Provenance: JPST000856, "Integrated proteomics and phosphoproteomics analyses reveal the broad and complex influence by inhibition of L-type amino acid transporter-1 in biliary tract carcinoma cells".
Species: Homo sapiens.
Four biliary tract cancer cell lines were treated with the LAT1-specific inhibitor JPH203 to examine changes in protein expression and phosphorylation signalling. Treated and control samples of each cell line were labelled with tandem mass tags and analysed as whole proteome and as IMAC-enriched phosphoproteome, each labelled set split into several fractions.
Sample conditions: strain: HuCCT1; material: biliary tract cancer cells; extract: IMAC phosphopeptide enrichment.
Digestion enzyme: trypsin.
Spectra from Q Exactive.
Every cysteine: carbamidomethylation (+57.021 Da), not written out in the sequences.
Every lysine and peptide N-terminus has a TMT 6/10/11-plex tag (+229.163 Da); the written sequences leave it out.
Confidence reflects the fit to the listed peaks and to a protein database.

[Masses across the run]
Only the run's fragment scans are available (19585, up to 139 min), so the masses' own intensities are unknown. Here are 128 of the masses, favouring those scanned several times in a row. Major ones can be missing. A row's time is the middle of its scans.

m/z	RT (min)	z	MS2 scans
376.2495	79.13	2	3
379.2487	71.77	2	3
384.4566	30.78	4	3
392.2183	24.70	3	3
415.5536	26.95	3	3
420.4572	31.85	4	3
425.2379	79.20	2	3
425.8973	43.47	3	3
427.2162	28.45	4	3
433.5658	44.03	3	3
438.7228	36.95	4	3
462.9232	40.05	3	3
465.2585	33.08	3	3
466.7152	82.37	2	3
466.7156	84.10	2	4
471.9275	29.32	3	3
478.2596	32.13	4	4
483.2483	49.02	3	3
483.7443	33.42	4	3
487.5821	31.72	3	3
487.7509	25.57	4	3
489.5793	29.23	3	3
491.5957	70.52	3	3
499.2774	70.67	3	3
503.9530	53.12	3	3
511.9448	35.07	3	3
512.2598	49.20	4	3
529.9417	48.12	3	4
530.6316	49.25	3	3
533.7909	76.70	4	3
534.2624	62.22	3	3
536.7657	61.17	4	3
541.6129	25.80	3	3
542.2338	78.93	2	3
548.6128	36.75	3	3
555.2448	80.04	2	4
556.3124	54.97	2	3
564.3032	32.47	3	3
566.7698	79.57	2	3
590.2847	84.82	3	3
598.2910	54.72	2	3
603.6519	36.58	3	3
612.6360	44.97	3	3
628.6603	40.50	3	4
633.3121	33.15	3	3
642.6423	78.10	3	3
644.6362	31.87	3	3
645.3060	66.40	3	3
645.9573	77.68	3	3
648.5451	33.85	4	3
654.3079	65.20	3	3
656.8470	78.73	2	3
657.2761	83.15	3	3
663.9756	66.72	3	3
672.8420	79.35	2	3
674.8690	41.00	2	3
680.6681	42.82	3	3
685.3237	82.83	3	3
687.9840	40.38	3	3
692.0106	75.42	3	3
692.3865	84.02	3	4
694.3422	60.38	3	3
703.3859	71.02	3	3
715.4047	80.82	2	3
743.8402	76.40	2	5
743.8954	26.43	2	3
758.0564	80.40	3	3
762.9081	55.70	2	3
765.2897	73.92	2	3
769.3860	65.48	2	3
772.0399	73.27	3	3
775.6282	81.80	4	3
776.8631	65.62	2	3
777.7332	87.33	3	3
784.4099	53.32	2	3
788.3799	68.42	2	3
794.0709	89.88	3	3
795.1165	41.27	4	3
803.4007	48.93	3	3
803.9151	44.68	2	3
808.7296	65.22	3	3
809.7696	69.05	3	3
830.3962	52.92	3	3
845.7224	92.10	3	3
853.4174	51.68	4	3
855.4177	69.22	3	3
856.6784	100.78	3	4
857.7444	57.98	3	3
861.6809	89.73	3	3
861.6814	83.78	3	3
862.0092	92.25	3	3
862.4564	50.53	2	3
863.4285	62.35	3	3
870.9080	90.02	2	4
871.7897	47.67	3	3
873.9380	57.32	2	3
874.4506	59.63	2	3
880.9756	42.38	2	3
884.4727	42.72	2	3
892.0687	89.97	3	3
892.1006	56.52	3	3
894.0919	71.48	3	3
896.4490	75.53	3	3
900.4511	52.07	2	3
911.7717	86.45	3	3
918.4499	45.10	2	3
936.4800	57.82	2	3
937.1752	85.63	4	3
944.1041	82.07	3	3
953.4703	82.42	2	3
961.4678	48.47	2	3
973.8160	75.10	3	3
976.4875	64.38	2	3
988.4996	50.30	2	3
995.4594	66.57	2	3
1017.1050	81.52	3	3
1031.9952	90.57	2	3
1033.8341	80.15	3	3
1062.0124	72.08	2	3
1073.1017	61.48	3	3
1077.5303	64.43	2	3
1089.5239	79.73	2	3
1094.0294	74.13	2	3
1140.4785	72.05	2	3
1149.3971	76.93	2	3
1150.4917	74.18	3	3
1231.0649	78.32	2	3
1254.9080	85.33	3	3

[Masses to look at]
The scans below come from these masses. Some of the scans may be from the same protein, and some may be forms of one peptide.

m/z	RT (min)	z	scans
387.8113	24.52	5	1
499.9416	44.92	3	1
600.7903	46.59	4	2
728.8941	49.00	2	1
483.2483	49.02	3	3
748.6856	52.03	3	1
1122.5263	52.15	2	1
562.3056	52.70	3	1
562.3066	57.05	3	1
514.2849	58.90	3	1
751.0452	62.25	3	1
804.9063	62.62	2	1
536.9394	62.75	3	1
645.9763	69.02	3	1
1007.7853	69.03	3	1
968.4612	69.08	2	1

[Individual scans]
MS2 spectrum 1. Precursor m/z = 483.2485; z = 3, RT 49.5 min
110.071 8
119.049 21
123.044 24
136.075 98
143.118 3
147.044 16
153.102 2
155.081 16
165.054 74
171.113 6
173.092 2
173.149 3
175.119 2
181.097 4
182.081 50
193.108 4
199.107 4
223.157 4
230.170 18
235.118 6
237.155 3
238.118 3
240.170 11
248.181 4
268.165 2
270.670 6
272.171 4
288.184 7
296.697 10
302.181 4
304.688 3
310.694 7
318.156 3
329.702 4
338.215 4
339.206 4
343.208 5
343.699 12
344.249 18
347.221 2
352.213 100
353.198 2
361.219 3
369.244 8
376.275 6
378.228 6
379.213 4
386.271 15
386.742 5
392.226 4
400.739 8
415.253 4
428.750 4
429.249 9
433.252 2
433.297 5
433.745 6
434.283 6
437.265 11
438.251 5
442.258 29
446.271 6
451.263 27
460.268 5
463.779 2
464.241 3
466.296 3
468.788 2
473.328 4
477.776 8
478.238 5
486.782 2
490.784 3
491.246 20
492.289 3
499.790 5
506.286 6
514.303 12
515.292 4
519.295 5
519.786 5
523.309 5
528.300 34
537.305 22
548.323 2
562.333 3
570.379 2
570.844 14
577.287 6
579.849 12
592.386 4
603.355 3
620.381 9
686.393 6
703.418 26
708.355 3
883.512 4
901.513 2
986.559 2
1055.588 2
Sequences that fit:
1) RSYS[+79.9663]PDGK | 55%
2) RSY[+79.9663]SPDGK | 30%
Same sequence; the site is what is uncertain.
Peak identities for the leading candidate: {"136.075": "Imm-Y", "230.170": "intact tag", "386.271": "b1", "376.275": "y1", "433.297": "y2", "237.155": "b2++", "353.198": "b4-H3PO4++", "548.323": "y3"}

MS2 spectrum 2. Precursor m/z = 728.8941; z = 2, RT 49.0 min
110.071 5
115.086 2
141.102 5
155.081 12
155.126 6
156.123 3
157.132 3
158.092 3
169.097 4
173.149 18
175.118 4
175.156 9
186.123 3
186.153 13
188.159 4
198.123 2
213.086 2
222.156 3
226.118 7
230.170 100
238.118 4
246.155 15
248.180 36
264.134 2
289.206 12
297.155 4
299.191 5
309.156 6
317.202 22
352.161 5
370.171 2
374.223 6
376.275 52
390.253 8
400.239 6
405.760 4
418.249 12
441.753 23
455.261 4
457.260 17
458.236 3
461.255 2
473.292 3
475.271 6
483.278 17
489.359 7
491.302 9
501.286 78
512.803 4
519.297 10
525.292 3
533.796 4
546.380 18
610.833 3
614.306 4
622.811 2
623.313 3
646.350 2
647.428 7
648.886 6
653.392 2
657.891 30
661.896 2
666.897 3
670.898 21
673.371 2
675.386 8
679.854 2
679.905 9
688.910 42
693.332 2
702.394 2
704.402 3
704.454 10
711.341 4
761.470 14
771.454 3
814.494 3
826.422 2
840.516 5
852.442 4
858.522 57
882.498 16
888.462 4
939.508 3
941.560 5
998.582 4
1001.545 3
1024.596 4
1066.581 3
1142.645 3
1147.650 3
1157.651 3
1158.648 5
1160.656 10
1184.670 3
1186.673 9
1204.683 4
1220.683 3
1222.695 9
Sequences that fit:
1) STT[+79.9663]PGGTGIK | 99%
Peak identities: {"230.170": "intact tag", "501.286": "b3-H3PO4", "858.522": "y7", "376.275": "y1", "317.202": "b1", "546.380": "y3", "761.470": "y6", "418.249": "b2", "289.206": "a1", "704.454": "y5", "679.905": "parent-H3PO4++", "390.253": "a2", "647.428": "y4", "489.359": "y2", "400.239": "b2-H2O", "840.516": "y7-H2O", "941.560": "y8-H3PO4", "370.171": "int. PGGTG"}

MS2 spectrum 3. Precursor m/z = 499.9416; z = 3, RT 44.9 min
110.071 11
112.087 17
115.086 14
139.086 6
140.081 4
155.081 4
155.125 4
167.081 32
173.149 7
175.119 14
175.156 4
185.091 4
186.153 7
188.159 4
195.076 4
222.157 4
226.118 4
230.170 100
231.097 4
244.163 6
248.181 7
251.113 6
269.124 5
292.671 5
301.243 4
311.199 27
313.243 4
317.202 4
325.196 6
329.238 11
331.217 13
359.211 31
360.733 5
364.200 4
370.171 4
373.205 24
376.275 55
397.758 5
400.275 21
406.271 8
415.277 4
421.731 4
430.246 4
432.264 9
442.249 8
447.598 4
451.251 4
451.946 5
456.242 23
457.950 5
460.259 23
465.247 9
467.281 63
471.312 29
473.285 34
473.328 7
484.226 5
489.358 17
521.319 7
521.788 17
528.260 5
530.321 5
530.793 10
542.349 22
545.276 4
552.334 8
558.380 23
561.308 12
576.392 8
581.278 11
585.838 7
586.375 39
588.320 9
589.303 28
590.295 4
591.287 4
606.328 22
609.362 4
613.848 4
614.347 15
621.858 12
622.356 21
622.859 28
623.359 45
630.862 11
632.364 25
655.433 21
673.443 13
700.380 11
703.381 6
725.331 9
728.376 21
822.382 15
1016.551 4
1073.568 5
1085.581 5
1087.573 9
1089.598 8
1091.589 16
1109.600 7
Sequences that fit:
1) ETERPS[+79.9663]IK | 99%
Peak identities: {"230.170": "intact tag", "467.281": "parent-H3PO4+++", "376.275": "y1", "359.211": "b1", "589.303": "b3", "373.205": "b4++", "456.242": "b6-H3PO4++", "460.259": "b2", "558.380": "y3-H3PO4", "655.433": "y4-H3PO4", "728.376": "b4-NH3", "489.358": "y2", "112.087": "Imm-R-NH3", "331.217": "a1", "561.308": "a3", "432.264": "a2", "406.271": "y5-H3PO4++", "442.249": "b2-H2O", "521.319": "y7-H3PO4++", "421.731": "b5++", "364.200": "b4-H2O++"}

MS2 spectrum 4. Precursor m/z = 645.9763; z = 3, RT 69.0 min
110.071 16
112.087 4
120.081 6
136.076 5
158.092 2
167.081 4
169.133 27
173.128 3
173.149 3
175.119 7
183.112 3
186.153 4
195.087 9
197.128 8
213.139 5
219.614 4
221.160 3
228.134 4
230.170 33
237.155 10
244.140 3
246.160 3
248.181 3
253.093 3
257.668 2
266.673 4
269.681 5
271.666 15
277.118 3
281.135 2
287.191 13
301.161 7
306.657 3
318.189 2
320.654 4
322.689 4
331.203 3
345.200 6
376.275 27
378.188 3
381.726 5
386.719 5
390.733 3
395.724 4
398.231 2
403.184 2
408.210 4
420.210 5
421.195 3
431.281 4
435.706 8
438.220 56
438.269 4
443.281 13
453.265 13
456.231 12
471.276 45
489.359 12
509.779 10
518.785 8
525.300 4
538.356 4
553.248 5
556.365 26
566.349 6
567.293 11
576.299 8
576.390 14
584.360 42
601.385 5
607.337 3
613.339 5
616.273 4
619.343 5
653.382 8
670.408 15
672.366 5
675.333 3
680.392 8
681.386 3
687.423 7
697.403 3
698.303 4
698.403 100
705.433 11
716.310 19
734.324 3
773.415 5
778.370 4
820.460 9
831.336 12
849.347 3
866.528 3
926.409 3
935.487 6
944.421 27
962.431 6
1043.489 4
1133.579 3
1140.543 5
Sequences that fit:
1) GPSLNPVLDYDHGS[+79.9663]R | 99%
Peak identities: {"698.403": "b5", "438.220": "y4-H3PO4", "471.276": "b3", "584.360": "b4", "230.170": "intact tag", "944.421": "y8-H3PO4", "169.133": "int. PV-CO", "556.365": "a4", "716.310": "y6-H3PO4", "110.071": "Imm-H", "670.408": "a5", "453.265": "b3-H2O", "287.191": "b1", "443.281": "a3", "831.336": "y7-H3PO4", "195.087": "int. HG", "197.128": "int. PV", "680.392": "b5-H2O", "301.161": "y3-H3PO4", "175.119": "y1", "566.349": "b4-H2O", "553.248": "y5-H3PO4", "1140.543": "y10-H3PO4", "136.076": "Imm-Y", "219.614": "y4-H3PO4++", "112.087": "Imm-R-NH3", "1043.489": "y9-H3PO4", "228.134": "int. LN", "253.093": "int. DH", "244.140": "y2-H3PO4", "158.092": "y1-NH3"}

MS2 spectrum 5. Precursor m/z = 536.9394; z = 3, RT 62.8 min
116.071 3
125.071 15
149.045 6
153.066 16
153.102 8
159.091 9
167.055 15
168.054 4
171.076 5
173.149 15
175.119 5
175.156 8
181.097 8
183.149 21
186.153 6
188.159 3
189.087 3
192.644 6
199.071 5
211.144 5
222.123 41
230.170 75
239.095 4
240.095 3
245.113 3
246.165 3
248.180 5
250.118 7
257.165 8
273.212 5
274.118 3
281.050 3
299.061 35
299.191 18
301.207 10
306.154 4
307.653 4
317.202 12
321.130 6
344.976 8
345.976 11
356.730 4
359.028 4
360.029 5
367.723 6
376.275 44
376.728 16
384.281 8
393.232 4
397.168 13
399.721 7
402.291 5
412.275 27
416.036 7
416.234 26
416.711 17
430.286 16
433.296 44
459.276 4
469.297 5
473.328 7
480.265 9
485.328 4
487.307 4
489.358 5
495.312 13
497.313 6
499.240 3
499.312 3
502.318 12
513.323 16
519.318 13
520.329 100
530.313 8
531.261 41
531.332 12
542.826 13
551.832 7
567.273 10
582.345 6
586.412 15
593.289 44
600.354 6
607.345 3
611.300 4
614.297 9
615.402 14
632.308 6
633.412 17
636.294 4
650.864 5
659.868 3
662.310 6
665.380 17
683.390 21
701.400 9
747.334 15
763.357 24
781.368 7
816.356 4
Sequences that fit:
1) S[+79.9663]ITST[+79.9663]PLSGK | 60%
2) SIT[+79.9663]ST[+79.9663]PLSGK | 25%
3) SITS[+79.9663]T[+79.9663]PLSGK | 10%
Same sequence; the site is what is uncertain.
Peak identities for the leading candidate: {"520.329": "y3", "230.170": "intact tag", "433.296": "y2", "376.275": "y1", "593.289": "b3-H2O", "531.261": "parent-NH3+++", "412.275": "b2-H3PO4", "633.412": "y4", "513.323": "b3-H3PO4", "615.402": "y4-H2O", "397.168": "b1", "502.318": "y3-H2O", "781.368": "b5-H3PO4", "600.354": "b4-H3PO4", "611.300": "b3", "356.730": "y5-H2O++"}

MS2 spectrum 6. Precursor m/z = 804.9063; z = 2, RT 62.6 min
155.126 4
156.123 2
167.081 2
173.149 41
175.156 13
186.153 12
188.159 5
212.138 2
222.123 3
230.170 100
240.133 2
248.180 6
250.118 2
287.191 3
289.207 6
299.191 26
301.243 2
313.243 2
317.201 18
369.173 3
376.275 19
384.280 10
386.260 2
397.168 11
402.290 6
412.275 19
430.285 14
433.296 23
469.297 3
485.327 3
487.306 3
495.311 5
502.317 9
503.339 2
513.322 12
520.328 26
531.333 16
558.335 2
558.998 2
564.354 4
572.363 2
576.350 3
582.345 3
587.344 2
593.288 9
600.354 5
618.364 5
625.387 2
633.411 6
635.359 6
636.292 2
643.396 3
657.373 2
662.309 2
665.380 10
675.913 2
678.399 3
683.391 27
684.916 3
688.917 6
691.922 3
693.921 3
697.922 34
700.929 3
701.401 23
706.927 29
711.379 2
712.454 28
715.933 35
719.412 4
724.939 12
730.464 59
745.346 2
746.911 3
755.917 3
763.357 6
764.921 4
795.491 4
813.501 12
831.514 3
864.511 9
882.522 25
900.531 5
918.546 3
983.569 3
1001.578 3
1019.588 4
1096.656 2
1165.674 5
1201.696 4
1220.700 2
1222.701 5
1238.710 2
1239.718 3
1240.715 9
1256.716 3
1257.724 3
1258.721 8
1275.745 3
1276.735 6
Sequences that fit:
1) S[+79.9663]ITST[+79.9663]PLSGK | 85%
2) SIT[+79.9663]ST[+79.9663]PLSGK | 5%
Same sequence; the site is what is uncertain.
Peak identities for the leading candidate: {"230.170": "intact tag", "730.464": "y5", "712.454": "y5-H2O", "520.328": "y3", "433.296": "y2", "376.275": "y1", "412.275": "b2-H3PO4", "513.322": "b3-H3PO4", "813.501": "y6-H3PO4", "397.168": "b1", "502.317": "y3-H2O", "593.288": "b3-H2O", "633.411": "y4", "900.531": "y7-H3PO4", "600.354": "b4-H3PO4", "369.173": "a1", "755.917": "parent-H3PO4++", "1001.578": "y8-H3PO4"}

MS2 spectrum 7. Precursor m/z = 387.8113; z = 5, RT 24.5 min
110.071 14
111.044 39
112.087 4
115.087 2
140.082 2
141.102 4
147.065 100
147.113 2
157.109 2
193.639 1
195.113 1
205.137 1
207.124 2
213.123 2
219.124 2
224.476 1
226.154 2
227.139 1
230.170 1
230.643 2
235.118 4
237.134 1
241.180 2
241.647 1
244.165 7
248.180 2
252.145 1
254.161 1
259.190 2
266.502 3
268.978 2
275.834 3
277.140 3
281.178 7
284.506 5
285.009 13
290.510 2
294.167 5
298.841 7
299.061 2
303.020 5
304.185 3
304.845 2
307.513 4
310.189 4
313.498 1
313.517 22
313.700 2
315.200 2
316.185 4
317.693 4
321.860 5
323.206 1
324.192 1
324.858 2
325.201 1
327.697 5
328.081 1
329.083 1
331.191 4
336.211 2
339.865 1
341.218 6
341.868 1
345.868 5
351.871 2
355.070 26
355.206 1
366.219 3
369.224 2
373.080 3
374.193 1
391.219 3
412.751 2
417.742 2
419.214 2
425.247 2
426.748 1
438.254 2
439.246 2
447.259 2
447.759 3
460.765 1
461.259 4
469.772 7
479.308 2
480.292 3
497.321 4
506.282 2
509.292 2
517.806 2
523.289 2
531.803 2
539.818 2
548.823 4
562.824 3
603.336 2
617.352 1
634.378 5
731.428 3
Sequences that fit: no confident match

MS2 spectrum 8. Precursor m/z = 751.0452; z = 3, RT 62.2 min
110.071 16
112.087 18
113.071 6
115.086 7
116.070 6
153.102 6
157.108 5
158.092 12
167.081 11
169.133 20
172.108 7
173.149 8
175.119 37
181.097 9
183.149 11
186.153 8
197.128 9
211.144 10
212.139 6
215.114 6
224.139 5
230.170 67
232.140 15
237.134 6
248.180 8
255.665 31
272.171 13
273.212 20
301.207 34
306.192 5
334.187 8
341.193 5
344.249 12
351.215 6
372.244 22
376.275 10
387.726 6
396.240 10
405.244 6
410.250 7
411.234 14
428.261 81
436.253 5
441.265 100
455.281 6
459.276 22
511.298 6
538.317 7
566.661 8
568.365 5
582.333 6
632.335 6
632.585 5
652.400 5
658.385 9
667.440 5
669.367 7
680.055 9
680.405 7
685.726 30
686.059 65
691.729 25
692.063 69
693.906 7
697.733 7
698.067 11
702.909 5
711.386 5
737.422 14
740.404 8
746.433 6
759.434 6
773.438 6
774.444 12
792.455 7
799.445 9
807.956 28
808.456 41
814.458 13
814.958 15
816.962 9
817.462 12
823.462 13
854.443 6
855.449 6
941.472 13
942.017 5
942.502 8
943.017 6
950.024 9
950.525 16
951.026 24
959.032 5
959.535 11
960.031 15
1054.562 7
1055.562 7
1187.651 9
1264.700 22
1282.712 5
Sequences that fit:
1) AAS[+79.9663]PPRPLLSNASAT[+79.9663]PVGR | 99%
Peak identities: {"441.265": "b3-H3PO4", "428.261": "y4", "230.170": "intact tag", "808.456": "y16-H3PO4++ M+1", "175.119": "y1", "301.207": "b1", "807.956": "y16-H3PO4++", "1264.700": "y13-H3PO4", "372.244": "b2", "273.212": "a1", "112.087": "Imm-R-NH3", "232.140": "y2", "411.234": "y4-NH3", "737.422": "b13-H3PO4++", "941.472": "y10-H3PO4", "344.249": "a2", "158.092": "y1-NH3", "396.240": "b6-H3PO4++", "658.385": "b11-H3PO4++", "740.404": "y8-H3PO4", "669.367": "y7-H3PO4", "410.250": "y4-H2O", "538.317": "b4-H3PO4", "693.906": "b12-H3PO4++", "1055.562": "y11-H3PO4 M+1", "1054.562": "y11-H3PO4", "215.114": "y2-NH3", "511.298": "y5-H3PO4", "759.434": "y15-H3PO4++", "351.215": "int. PPR", "582.333": "y6-H3PO4", "855.449": "y9-H3PO4 M+1", "854.443": "y9-H3PO4", "157.108": "y1-H2O"}

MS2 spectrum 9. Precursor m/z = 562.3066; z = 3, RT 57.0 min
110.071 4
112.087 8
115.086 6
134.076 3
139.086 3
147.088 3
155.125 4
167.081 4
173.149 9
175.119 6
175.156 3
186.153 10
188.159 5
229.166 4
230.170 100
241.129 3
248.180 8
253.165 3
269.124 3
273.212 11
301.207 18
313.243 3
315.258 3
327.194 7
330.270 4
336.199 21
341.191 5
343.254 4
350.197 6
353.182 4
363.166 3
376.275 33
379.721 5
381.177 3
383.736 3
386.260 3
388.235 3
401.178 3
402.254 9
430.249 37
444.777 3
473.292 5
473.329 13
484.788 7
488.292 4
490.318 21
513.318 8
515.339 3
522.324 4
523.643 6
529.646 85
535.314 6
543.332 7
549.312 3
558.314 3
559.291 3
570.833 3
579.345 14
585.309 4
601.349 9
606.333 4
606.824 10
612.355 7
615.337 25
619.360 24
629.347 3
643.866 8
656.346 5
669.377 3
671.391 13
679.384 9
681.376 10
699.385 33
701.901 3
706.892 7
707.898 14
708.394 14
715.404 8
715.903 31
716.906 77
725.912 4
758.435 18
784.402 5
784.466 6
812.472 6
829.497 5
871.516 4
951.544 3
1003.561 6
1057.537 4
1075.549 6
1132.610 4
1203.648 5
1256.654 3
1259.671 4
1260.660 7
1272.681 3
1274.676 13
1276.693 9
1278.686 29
Sequences that fit:
1) AEIS[+79.9663]SIRENK | 95%
Peak identities: {"230.170": "intact tag", "529.646": "parent-H3PO4+++", "430.249": "b2", "376.275": "y1", "699.385": "b5-H3PO4", "619.360": "y3", "490.318": "y2", "758.435": "y4-NH3", "301.207": "b1", "579.345": "y8-H3PO4++", "273.212": "a1", "402.254": "a2", "601.349": "y3-H2O", "643.866": "y9-H3PO4++", "112.087": "Imm-R-NH3", "543.332": "b3", "612.355": "b4-H3PO4", "484.788": "b7-H3PO4++", "812.472": "b6-H3PO4", "379.721": "y4-NH3++", "473.292": "y2-NH3", "871.516": "y5-NH3", "606.333": "b9-H3PO4++", "488.292": "y6++", "444.777": "y5++", "515.339": "a3", "549.312": "b8-H3PO4++", "388.235": "y4++"}

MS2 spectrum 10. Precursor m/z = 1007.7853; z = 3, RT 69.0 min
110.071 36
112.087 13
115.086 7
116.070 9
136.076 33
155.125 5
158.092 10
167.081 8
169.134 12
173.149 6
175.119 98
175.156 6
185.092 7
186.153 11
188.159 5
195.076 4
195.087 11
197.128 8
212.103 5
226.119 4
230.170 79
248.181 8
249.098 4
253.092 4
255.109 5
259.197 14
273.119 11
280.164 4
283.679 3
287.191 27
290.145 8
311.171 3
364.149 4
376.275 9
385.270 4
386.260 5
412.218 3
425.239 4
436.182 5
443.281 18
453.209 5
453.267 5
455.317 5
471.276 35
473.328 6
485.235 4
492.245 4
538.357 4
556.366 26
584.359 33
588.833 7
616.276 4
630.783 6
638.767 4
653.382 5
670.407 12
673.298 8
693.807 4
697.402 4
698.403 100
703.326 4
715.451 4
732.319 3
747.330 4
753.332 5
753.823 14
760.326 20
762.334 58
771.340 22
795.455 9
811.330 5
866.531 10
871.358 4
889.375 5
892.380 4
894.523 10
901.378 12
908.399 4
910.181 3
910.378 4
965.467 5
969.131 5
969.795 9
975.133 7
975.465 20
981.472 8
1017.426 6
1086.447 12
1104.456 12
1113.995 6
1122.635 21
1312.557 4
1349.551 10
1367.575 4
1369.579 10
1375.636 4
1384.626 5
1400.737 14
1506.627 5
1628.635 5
Against scan 4, this peptide measures about 1085.43 Da heavier. Shared peaks include scan 4's b1, b3, b4, b5 and y1.
Sequences that fit:
1) GPSLNPVLDYDHGS[+79.9663]RSQESGYYDR | 80%
2) GPSLNPVLDYDHGSRS[+79.9663]QESGYYDR | 10%
Same sequence; the site is what is uncertain.
Peak identities for the leading candidate: {"698.403": "b5", "175.119": "y1", "230.170": "intact tag", "762.334": "y13-H3PO4++", "110.071": "Imm-H", "471.276": "b3", "584.359": "b4", "136.076": "Imm-Y", "287.191": "b1", "556.366": "a4", "1122.635": "b9", "760.326": "y6", "975.465": "parent-H3PO4+++ M+1", "443.281": "a3", "259.197": "a1", "1400.737": "b11", "112.087": "Imm-R-NH3", "169.134": "int. PV-CO", "901.378": "y15-H3PO4++", "1086.447": "y9-H2O", "670.407": "a5", "1104.456": "y9", "195.087": "int. HG", "273.119": "y2-NH3", "158.092": "y1-NH3", "894.523": "b7", "866.531": "a7", "795.455": "b6", "197.128": "int. PV", "167.081": "int. PS-H2O", "673.298": "y5", "290.145": "y2", "975.133": "parent-H3PO4+++", "185.092": "int. PS", "1017.426": "y8", "630.783": "y10++", "436.182": "y3-NH3", "212.103": "int. NP", "453.267": "b3-H2O", "453.209": "y3", "889.375": "y7", "811.330": "y13++", "703.326": "int. PVLDYD", "693.807": "y12-H3PO4++", "871.358": "y7-H2O", "616.276": "y4", "253.092": "int. DH", "425.239": "int. PVLD", "412.218": "int. PSLN", "311.171": "int. NPV"}

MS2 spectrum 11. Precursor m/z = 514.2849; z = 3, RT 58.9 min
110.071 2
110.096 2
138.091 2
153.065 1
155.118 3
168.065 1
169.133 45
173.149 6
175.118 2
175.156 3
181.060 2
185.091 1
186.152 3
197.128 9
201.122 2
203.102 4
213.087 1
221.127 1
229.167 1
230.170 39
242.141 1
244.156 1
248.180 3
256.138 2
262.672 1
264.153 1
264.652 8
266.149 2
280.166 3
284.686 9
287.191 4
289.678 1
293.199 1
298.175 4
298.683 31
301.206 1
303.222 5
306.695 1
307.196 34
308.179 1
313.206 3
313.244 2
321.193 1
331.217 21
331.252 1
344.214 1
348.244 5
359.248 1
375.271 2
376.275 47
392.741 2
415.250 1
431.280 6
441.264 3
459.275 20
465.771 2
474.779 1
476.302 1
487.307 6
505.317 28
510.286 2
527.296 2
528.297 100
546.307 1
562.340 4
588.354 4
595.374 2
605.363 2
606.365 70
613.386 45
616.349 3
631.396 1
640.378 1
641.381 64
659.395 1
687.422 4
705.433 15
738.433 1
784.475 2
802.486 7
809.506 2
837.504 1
Sequences that fit:
1) TQS[+79.9663]LPVTEK | 99%
Peak identities: {"528.297": "b3-H3PO4", "606.365": "y3", "641.381": "b4-H3PO4", "376.275": "y1", "169.133": "int. PV-CO", "230.170": "intact tag", "505.317": "y2", "331.217": "b1", "459.275": "b2", "705.433": "y4", "197.128": "int. PV", "802.486": "y5", "431.280": "a2", "487.307": "y2-H2O", "303.222": "a1", "687.422": "y4-H2O", "588.354": "y3-H2O", "298.175": "int. PVT", "280.166": "int. PVT-H2O", "441.264": "b2-H2O", "201.122": "int. VT", "784.475": "y5-H2O", "392.741": "y5-H2O++", "244.156": "y2-H2O++", "344.214": "y4-H2O++", "837.504": "b6-H3PO4", "738.433": "b5-H3PO4", "359.248": "y1-NH3"}

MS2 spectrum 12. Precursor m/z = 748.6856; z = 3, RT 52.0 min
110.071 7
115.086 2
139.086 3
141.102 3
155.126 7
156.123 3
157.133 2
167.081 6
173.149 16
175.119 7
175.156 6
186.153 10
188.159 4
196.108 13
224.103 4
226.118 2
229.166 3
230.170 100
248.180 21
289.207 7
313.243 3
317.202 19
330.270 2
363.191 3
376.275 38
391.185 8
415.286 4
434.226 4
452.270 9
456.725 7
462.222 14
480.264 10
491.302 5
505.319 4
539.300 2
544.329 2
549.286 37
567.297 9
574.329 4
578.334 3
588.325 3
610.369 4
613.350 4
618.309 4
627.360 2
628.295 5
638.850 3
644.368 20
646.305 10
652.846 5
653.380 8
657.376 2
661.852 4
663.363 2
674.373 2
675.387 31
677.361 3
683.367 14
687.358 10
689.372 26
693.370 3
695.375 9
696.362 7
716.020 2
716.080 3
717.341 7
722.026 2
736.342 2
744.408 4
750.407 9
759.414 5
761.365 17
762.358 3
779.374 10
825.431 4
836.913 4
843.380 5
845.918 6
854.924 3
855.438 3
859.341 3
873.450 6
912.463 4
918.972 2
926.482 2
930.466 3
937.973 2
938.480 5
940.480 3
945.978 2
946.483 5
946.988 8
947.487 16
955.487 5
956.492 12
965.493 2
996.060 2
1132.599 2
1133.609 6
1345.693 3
Sequences that fit:
1) SYS[+79.9663]PDGKES[+79.9663]PSDK | 99%
Peak identities: {"230.170": "intact tag", "376.275": "y1", "549.286": "b3-H3PO4", "675.387": "y4", "644.368": "y8-H3PO4++", "317.202": "b1", "761.365": "b5-H3PO4", "480.264": "b2", "452.270": "a2", "750.407": "y10-H3PO4++", "289.207": "a1", "873.450": "y6-H3PO4", "652.846": "b8-H3PO4++", "491.302": "y2", "744.408": "y5-H3PO4", "588.325": "b7-H3PO4++", "859.341": "b5", "578.334": "y3", "544.329": "int. GKE", "657.376": "y4-H2O", "716.020": "parent-H3PO4+++", "736.342": "b9-H3PO4++"}

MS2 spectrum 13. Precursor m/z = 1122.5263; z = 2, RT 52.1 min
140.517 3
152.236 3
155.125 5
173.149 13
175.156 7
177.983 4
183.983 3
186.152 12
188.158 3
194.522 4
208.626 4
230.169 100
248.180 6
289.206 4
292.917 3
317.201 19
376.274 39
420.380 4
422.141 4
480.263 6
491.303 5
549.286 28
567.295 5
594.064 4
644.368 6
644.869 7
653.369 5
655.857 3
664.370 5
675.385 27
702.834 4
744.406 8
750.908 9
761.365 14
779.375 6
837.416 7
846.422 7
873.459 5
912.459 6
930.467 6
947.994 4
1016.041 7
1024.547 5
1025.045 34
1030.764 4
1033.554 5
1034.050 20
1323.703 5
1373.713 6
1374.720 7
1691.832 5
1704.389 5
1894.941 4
The same neutral mass as scan 12, in a different charge state and at about the same time. The peaks in common include scan 12's b1, b2, y1, y2 and y4.
Sequences that fit:
1) SYS[+79.9663]PDGKES[+79.9663]PSDK | 99%
Peak identities: {"230.169": "intact tag", "376.274": "y1", "549.286": "b3-H3PO4", "675.385": "y4", "317.201": "b1", "761.365": "b5-H3PO4", "744.406": "y5-H3PO4", "644.869": "y8-H3PO4++ M+1", "644.368": "y8-H3PO4++", "480.263": "b2", "491.303": "y2", "289.206": "a1"}

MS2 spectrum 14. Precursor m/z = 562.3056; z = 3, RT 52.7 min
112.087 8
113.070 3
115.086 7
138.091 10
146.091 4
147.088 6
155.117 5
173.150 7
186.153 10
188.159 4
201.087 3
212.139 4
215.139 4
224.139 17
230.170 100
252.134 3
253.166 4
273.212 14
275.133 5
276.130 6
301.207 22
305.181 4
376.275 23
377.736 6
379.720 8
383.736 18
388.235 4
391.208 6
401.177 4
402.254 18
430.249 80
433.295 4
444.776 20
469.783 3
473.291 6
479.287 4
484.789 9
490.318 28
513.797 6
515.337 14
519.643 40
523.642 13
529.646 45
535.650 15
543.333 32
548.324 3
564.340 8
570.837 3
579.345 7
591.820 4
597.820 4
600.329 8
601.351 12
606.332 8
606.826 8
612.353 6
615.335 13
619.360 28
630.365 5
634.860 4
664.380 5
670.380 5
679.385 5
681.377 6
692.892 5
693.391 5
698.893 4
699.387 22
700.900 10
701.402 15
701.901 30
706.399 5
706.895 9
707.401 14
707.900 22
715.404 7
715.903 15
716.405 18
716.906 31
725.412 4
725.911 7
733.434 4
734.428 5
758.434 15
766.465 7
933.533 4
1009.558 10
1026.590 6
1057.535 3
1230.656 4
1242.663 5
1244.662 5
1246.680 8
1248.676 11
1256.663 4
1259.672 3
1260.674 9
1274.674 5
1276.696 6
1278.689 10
Same precursor as scan 9, but 4 min earlier. A modification may sit on another residue here, which would move the fragments between the two sites. Recurring here: that scan's b1, b2, b3, y1, y2, y3, y4++ and y5++.
Sequences that fit:
1) AEISS[+79.9663]IRENK | 98%
Peak identities: {"230.170": "intact tag", "430.249": "b2", "529.646": "parent-H3PO4+++", "543.333": "b3", "619.360": "y3", "490.318": "y2", "376.275": "y1", "699.387": "b5-H3PO4", "301.207": "b1", "444.776": "y5++", "402.254": "a2", "758.434": "y4-NH3", "515.337": "a3", "273.212": "a1", "601.351": "y3-H2O", "484.789": "b7-H3PO4++", "112.087": "Imm-R-NH3", "379.720": "y4-NH3++", "606.332": "b9-H3PO4++", "579.345": "y8-H3PO4++", "612.353": "b4-H2O", "473.291": "y2-NH3", "630.365": "b4", "388.235": "y4++", "479.287": "y6-H3PO4++"}

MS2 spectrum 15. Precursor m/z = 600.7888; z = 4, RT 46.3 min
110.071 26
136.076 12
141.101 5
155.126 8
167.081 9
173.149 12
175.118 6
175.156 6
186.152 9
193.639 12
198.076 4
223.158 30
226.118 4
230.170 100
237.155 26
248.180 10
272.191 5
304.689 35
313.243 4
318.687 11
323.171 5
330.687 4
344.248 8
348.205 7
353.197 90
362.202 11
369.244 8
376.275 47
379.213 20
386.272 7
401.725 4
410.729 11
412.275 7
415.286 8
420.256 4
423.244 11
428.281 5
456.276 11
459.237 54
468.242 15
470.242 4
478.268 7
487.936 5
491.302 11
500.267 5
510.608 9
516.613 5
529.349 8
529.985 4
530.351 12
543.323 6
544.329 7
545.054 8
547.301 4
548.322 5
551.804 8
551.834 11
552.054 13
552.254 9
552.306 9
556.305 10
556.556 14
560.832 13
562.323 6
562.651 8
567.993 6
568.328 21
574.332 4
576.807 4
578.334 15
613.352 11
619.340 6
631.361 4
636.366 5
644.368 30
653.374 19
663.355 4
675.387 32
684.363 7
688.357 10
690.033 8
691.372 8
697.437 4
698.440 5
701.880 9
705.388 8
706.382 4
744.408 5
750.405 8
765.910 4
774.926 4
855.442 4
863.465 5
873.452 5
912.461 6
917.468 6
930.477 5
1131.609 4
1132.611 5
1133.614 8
Compared with scan 13, the neutral mass is about 156.09 Da heavier. Shared peaks include scan 13's y1, y2 and y4. Moved by the same mass: that scan's b2 to 636.366 (b3 here).
Sequences that fit:
1) RSYS[+79.9663]PDGKES[+79.9663]PSDK | 90%
Peak identities: {"230.170": "intact tag", "353.197": "b4-H3PO4++", "459.237": "b6-H3PO4++", "376.275": "y1", "675.387": "y4", "644.368": "y8-H3PO4++", "237.155": "b2++", "578.334": "y3", "136.076": "Imm-Y", "193.639": "b1++", "318.687": "b3++", "456.276": "b2-NH3", "491.302": "y2", "701.880": "y9-H3PO4++", "705.388": "b4-H3PO4", "750.405": "y10-H3PO4++", "544.329": "int. GKE", "386.272": "b1", "619.340": "b3-NH3", "917.468": "b6-H3PO4", "636.366": "b3", "744.408": "y5-H3PO4", "873.452": "y6-H3PO4", "401.725": "b5-H3PO4++"}

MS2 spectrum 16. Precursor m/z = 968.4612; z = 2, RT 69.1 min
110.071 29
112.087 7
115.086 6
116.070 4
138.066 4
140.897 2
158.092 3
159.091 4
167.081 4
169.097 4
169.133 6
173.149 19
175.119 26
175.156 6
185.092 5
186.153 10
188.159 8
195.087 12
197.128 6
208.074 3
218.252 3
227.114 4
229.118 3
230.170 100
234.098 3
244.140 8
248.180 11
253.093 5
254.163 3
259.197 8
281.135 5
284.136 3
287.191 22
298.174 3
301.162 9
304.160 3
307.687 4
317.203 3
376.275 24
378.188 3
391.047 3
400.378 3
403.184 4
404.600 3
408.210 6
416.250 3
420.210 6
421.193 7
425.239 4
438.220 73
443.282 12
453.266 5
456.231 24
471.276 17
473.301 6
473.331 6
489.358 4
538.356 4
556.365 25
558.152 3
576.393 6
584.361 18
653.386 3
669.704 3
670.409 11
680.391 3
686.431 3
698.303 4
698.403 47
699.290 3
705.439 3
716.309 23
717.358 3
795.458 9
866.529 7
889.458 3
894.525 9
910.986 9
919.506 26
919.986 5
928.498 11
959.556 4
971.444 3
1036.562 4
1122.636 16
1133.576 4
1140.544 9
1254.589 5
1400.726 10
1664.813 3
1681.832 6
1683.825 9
Same neutral mass as scan 4, in a different charge state and at about the same time. Recurring here: that scan's b1, b3, b4, b5 and y1.
Sequences that fit:
1) GPSLNPVLDYDHGS[+79.9663]R | 99%
Peak identities: {"230.170": "intact tag", "438.220": "y4-H3PO4", "698.403": "b5", "110.071": "Imm-H", "175.119": "y1", "556.365": "a4", "716.309": "y6-H3PO4", "287.191": "b1", "584.361": "b4", "471.276": "b3", "1122.636": "b9", "195.087": "int. HG", "443.282": "a3", "670.409": "a5", "1400.726": "b11", "301.162": "y3-H3PO4", "795.458": "b6", "1140.544": "y10-H3PO4", "894.525": "b7", "259.197": "a1", "244.140": "y2-H3PO4", "112.087": "Imm-R-NH3", "866.529": "a7", "169.133": "int. PV-CO", "197.128": "int. PV", "453.266": "b3-H2O", "253.093": "int. DH", "1254.589": "y11-H3PO4", "185.092": "int. PS", "167.081": "int. PS-H2O", "425.239": "int. PVLD", "680.391": "b5-H2O", "229.118": "int. LD", "298.174": "int. PSL", "158.092": "y1-NH3"}

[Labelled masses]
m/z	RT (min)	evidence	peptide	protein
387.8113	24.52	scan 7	not assigned	-
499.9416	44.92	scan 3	ETERPS[+79.9663]IK	ANLN
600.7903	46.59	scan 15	RSYS[+79.9663]PDGKES[+79.9663]PSDK	MATR3
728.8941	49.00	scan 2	STT[+79.9663]PGGTGIK	ANLN
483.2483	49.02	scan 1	RSYS[+79.9663]PDGK (site uncertain)	MATR3
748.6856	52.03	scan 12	SYS[+79.9663]PDGKES[+79.9663]PSDK	MATR3
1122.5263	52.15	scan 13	SYS[+79.9663]PDGKES[+79.9663]PSDK	MATR3
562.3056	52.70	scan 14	AEISS[+79.9663]IRENK	RAI14
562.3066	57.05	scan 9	AEIS[+79.9663]SIRENK	RAI14
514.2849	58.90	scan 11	TQS[+79.9663]LPVTEK	ANLN
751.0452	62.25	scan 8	AAS[+79.9663]PPRPLLSNASAT[+79.9663]PVGR	ANLN
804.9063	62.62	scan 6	S[+79.9663]ITST[+79.9663]PLSGK (site uncertain)	RAI14
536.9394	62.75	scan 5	S[+79.9663]ITST[+79.9663]PLSGK (site uncertain)	RAI14
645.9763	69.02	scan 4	GPSLNPVLDYDHGS[+79.9663]R	MATR3
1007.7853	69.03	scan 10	GPSLNPVLDYDHGS[+79.9663]RSQESGYYDR (site uncertain)	MATR3
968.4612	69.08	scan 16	GPSLNPVLDYDHGS[+79.9663]R	MATR3

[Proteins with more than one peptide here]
- Scans 1, 4, 10, 12, 13, 15 and 16: 5 peptides of Matrin-3 (MATR3, P43243). These scans cover residues 193-216 and 595-608 of its 847 residues.
- Scans 2, 3, 8 and 11: 4 peptides of Anillin (ANLN, Q9NQW6). These scans cover residues 180-198, 362-371, 483-491 and 683-690 of its 1124 residues.
- Scans 5, 6, 9 and 14: 2 peptides of Ankycorbin (RAI14, Q9P0K7). These scans cover residues 293-302 and 314-323 of its 980 residues.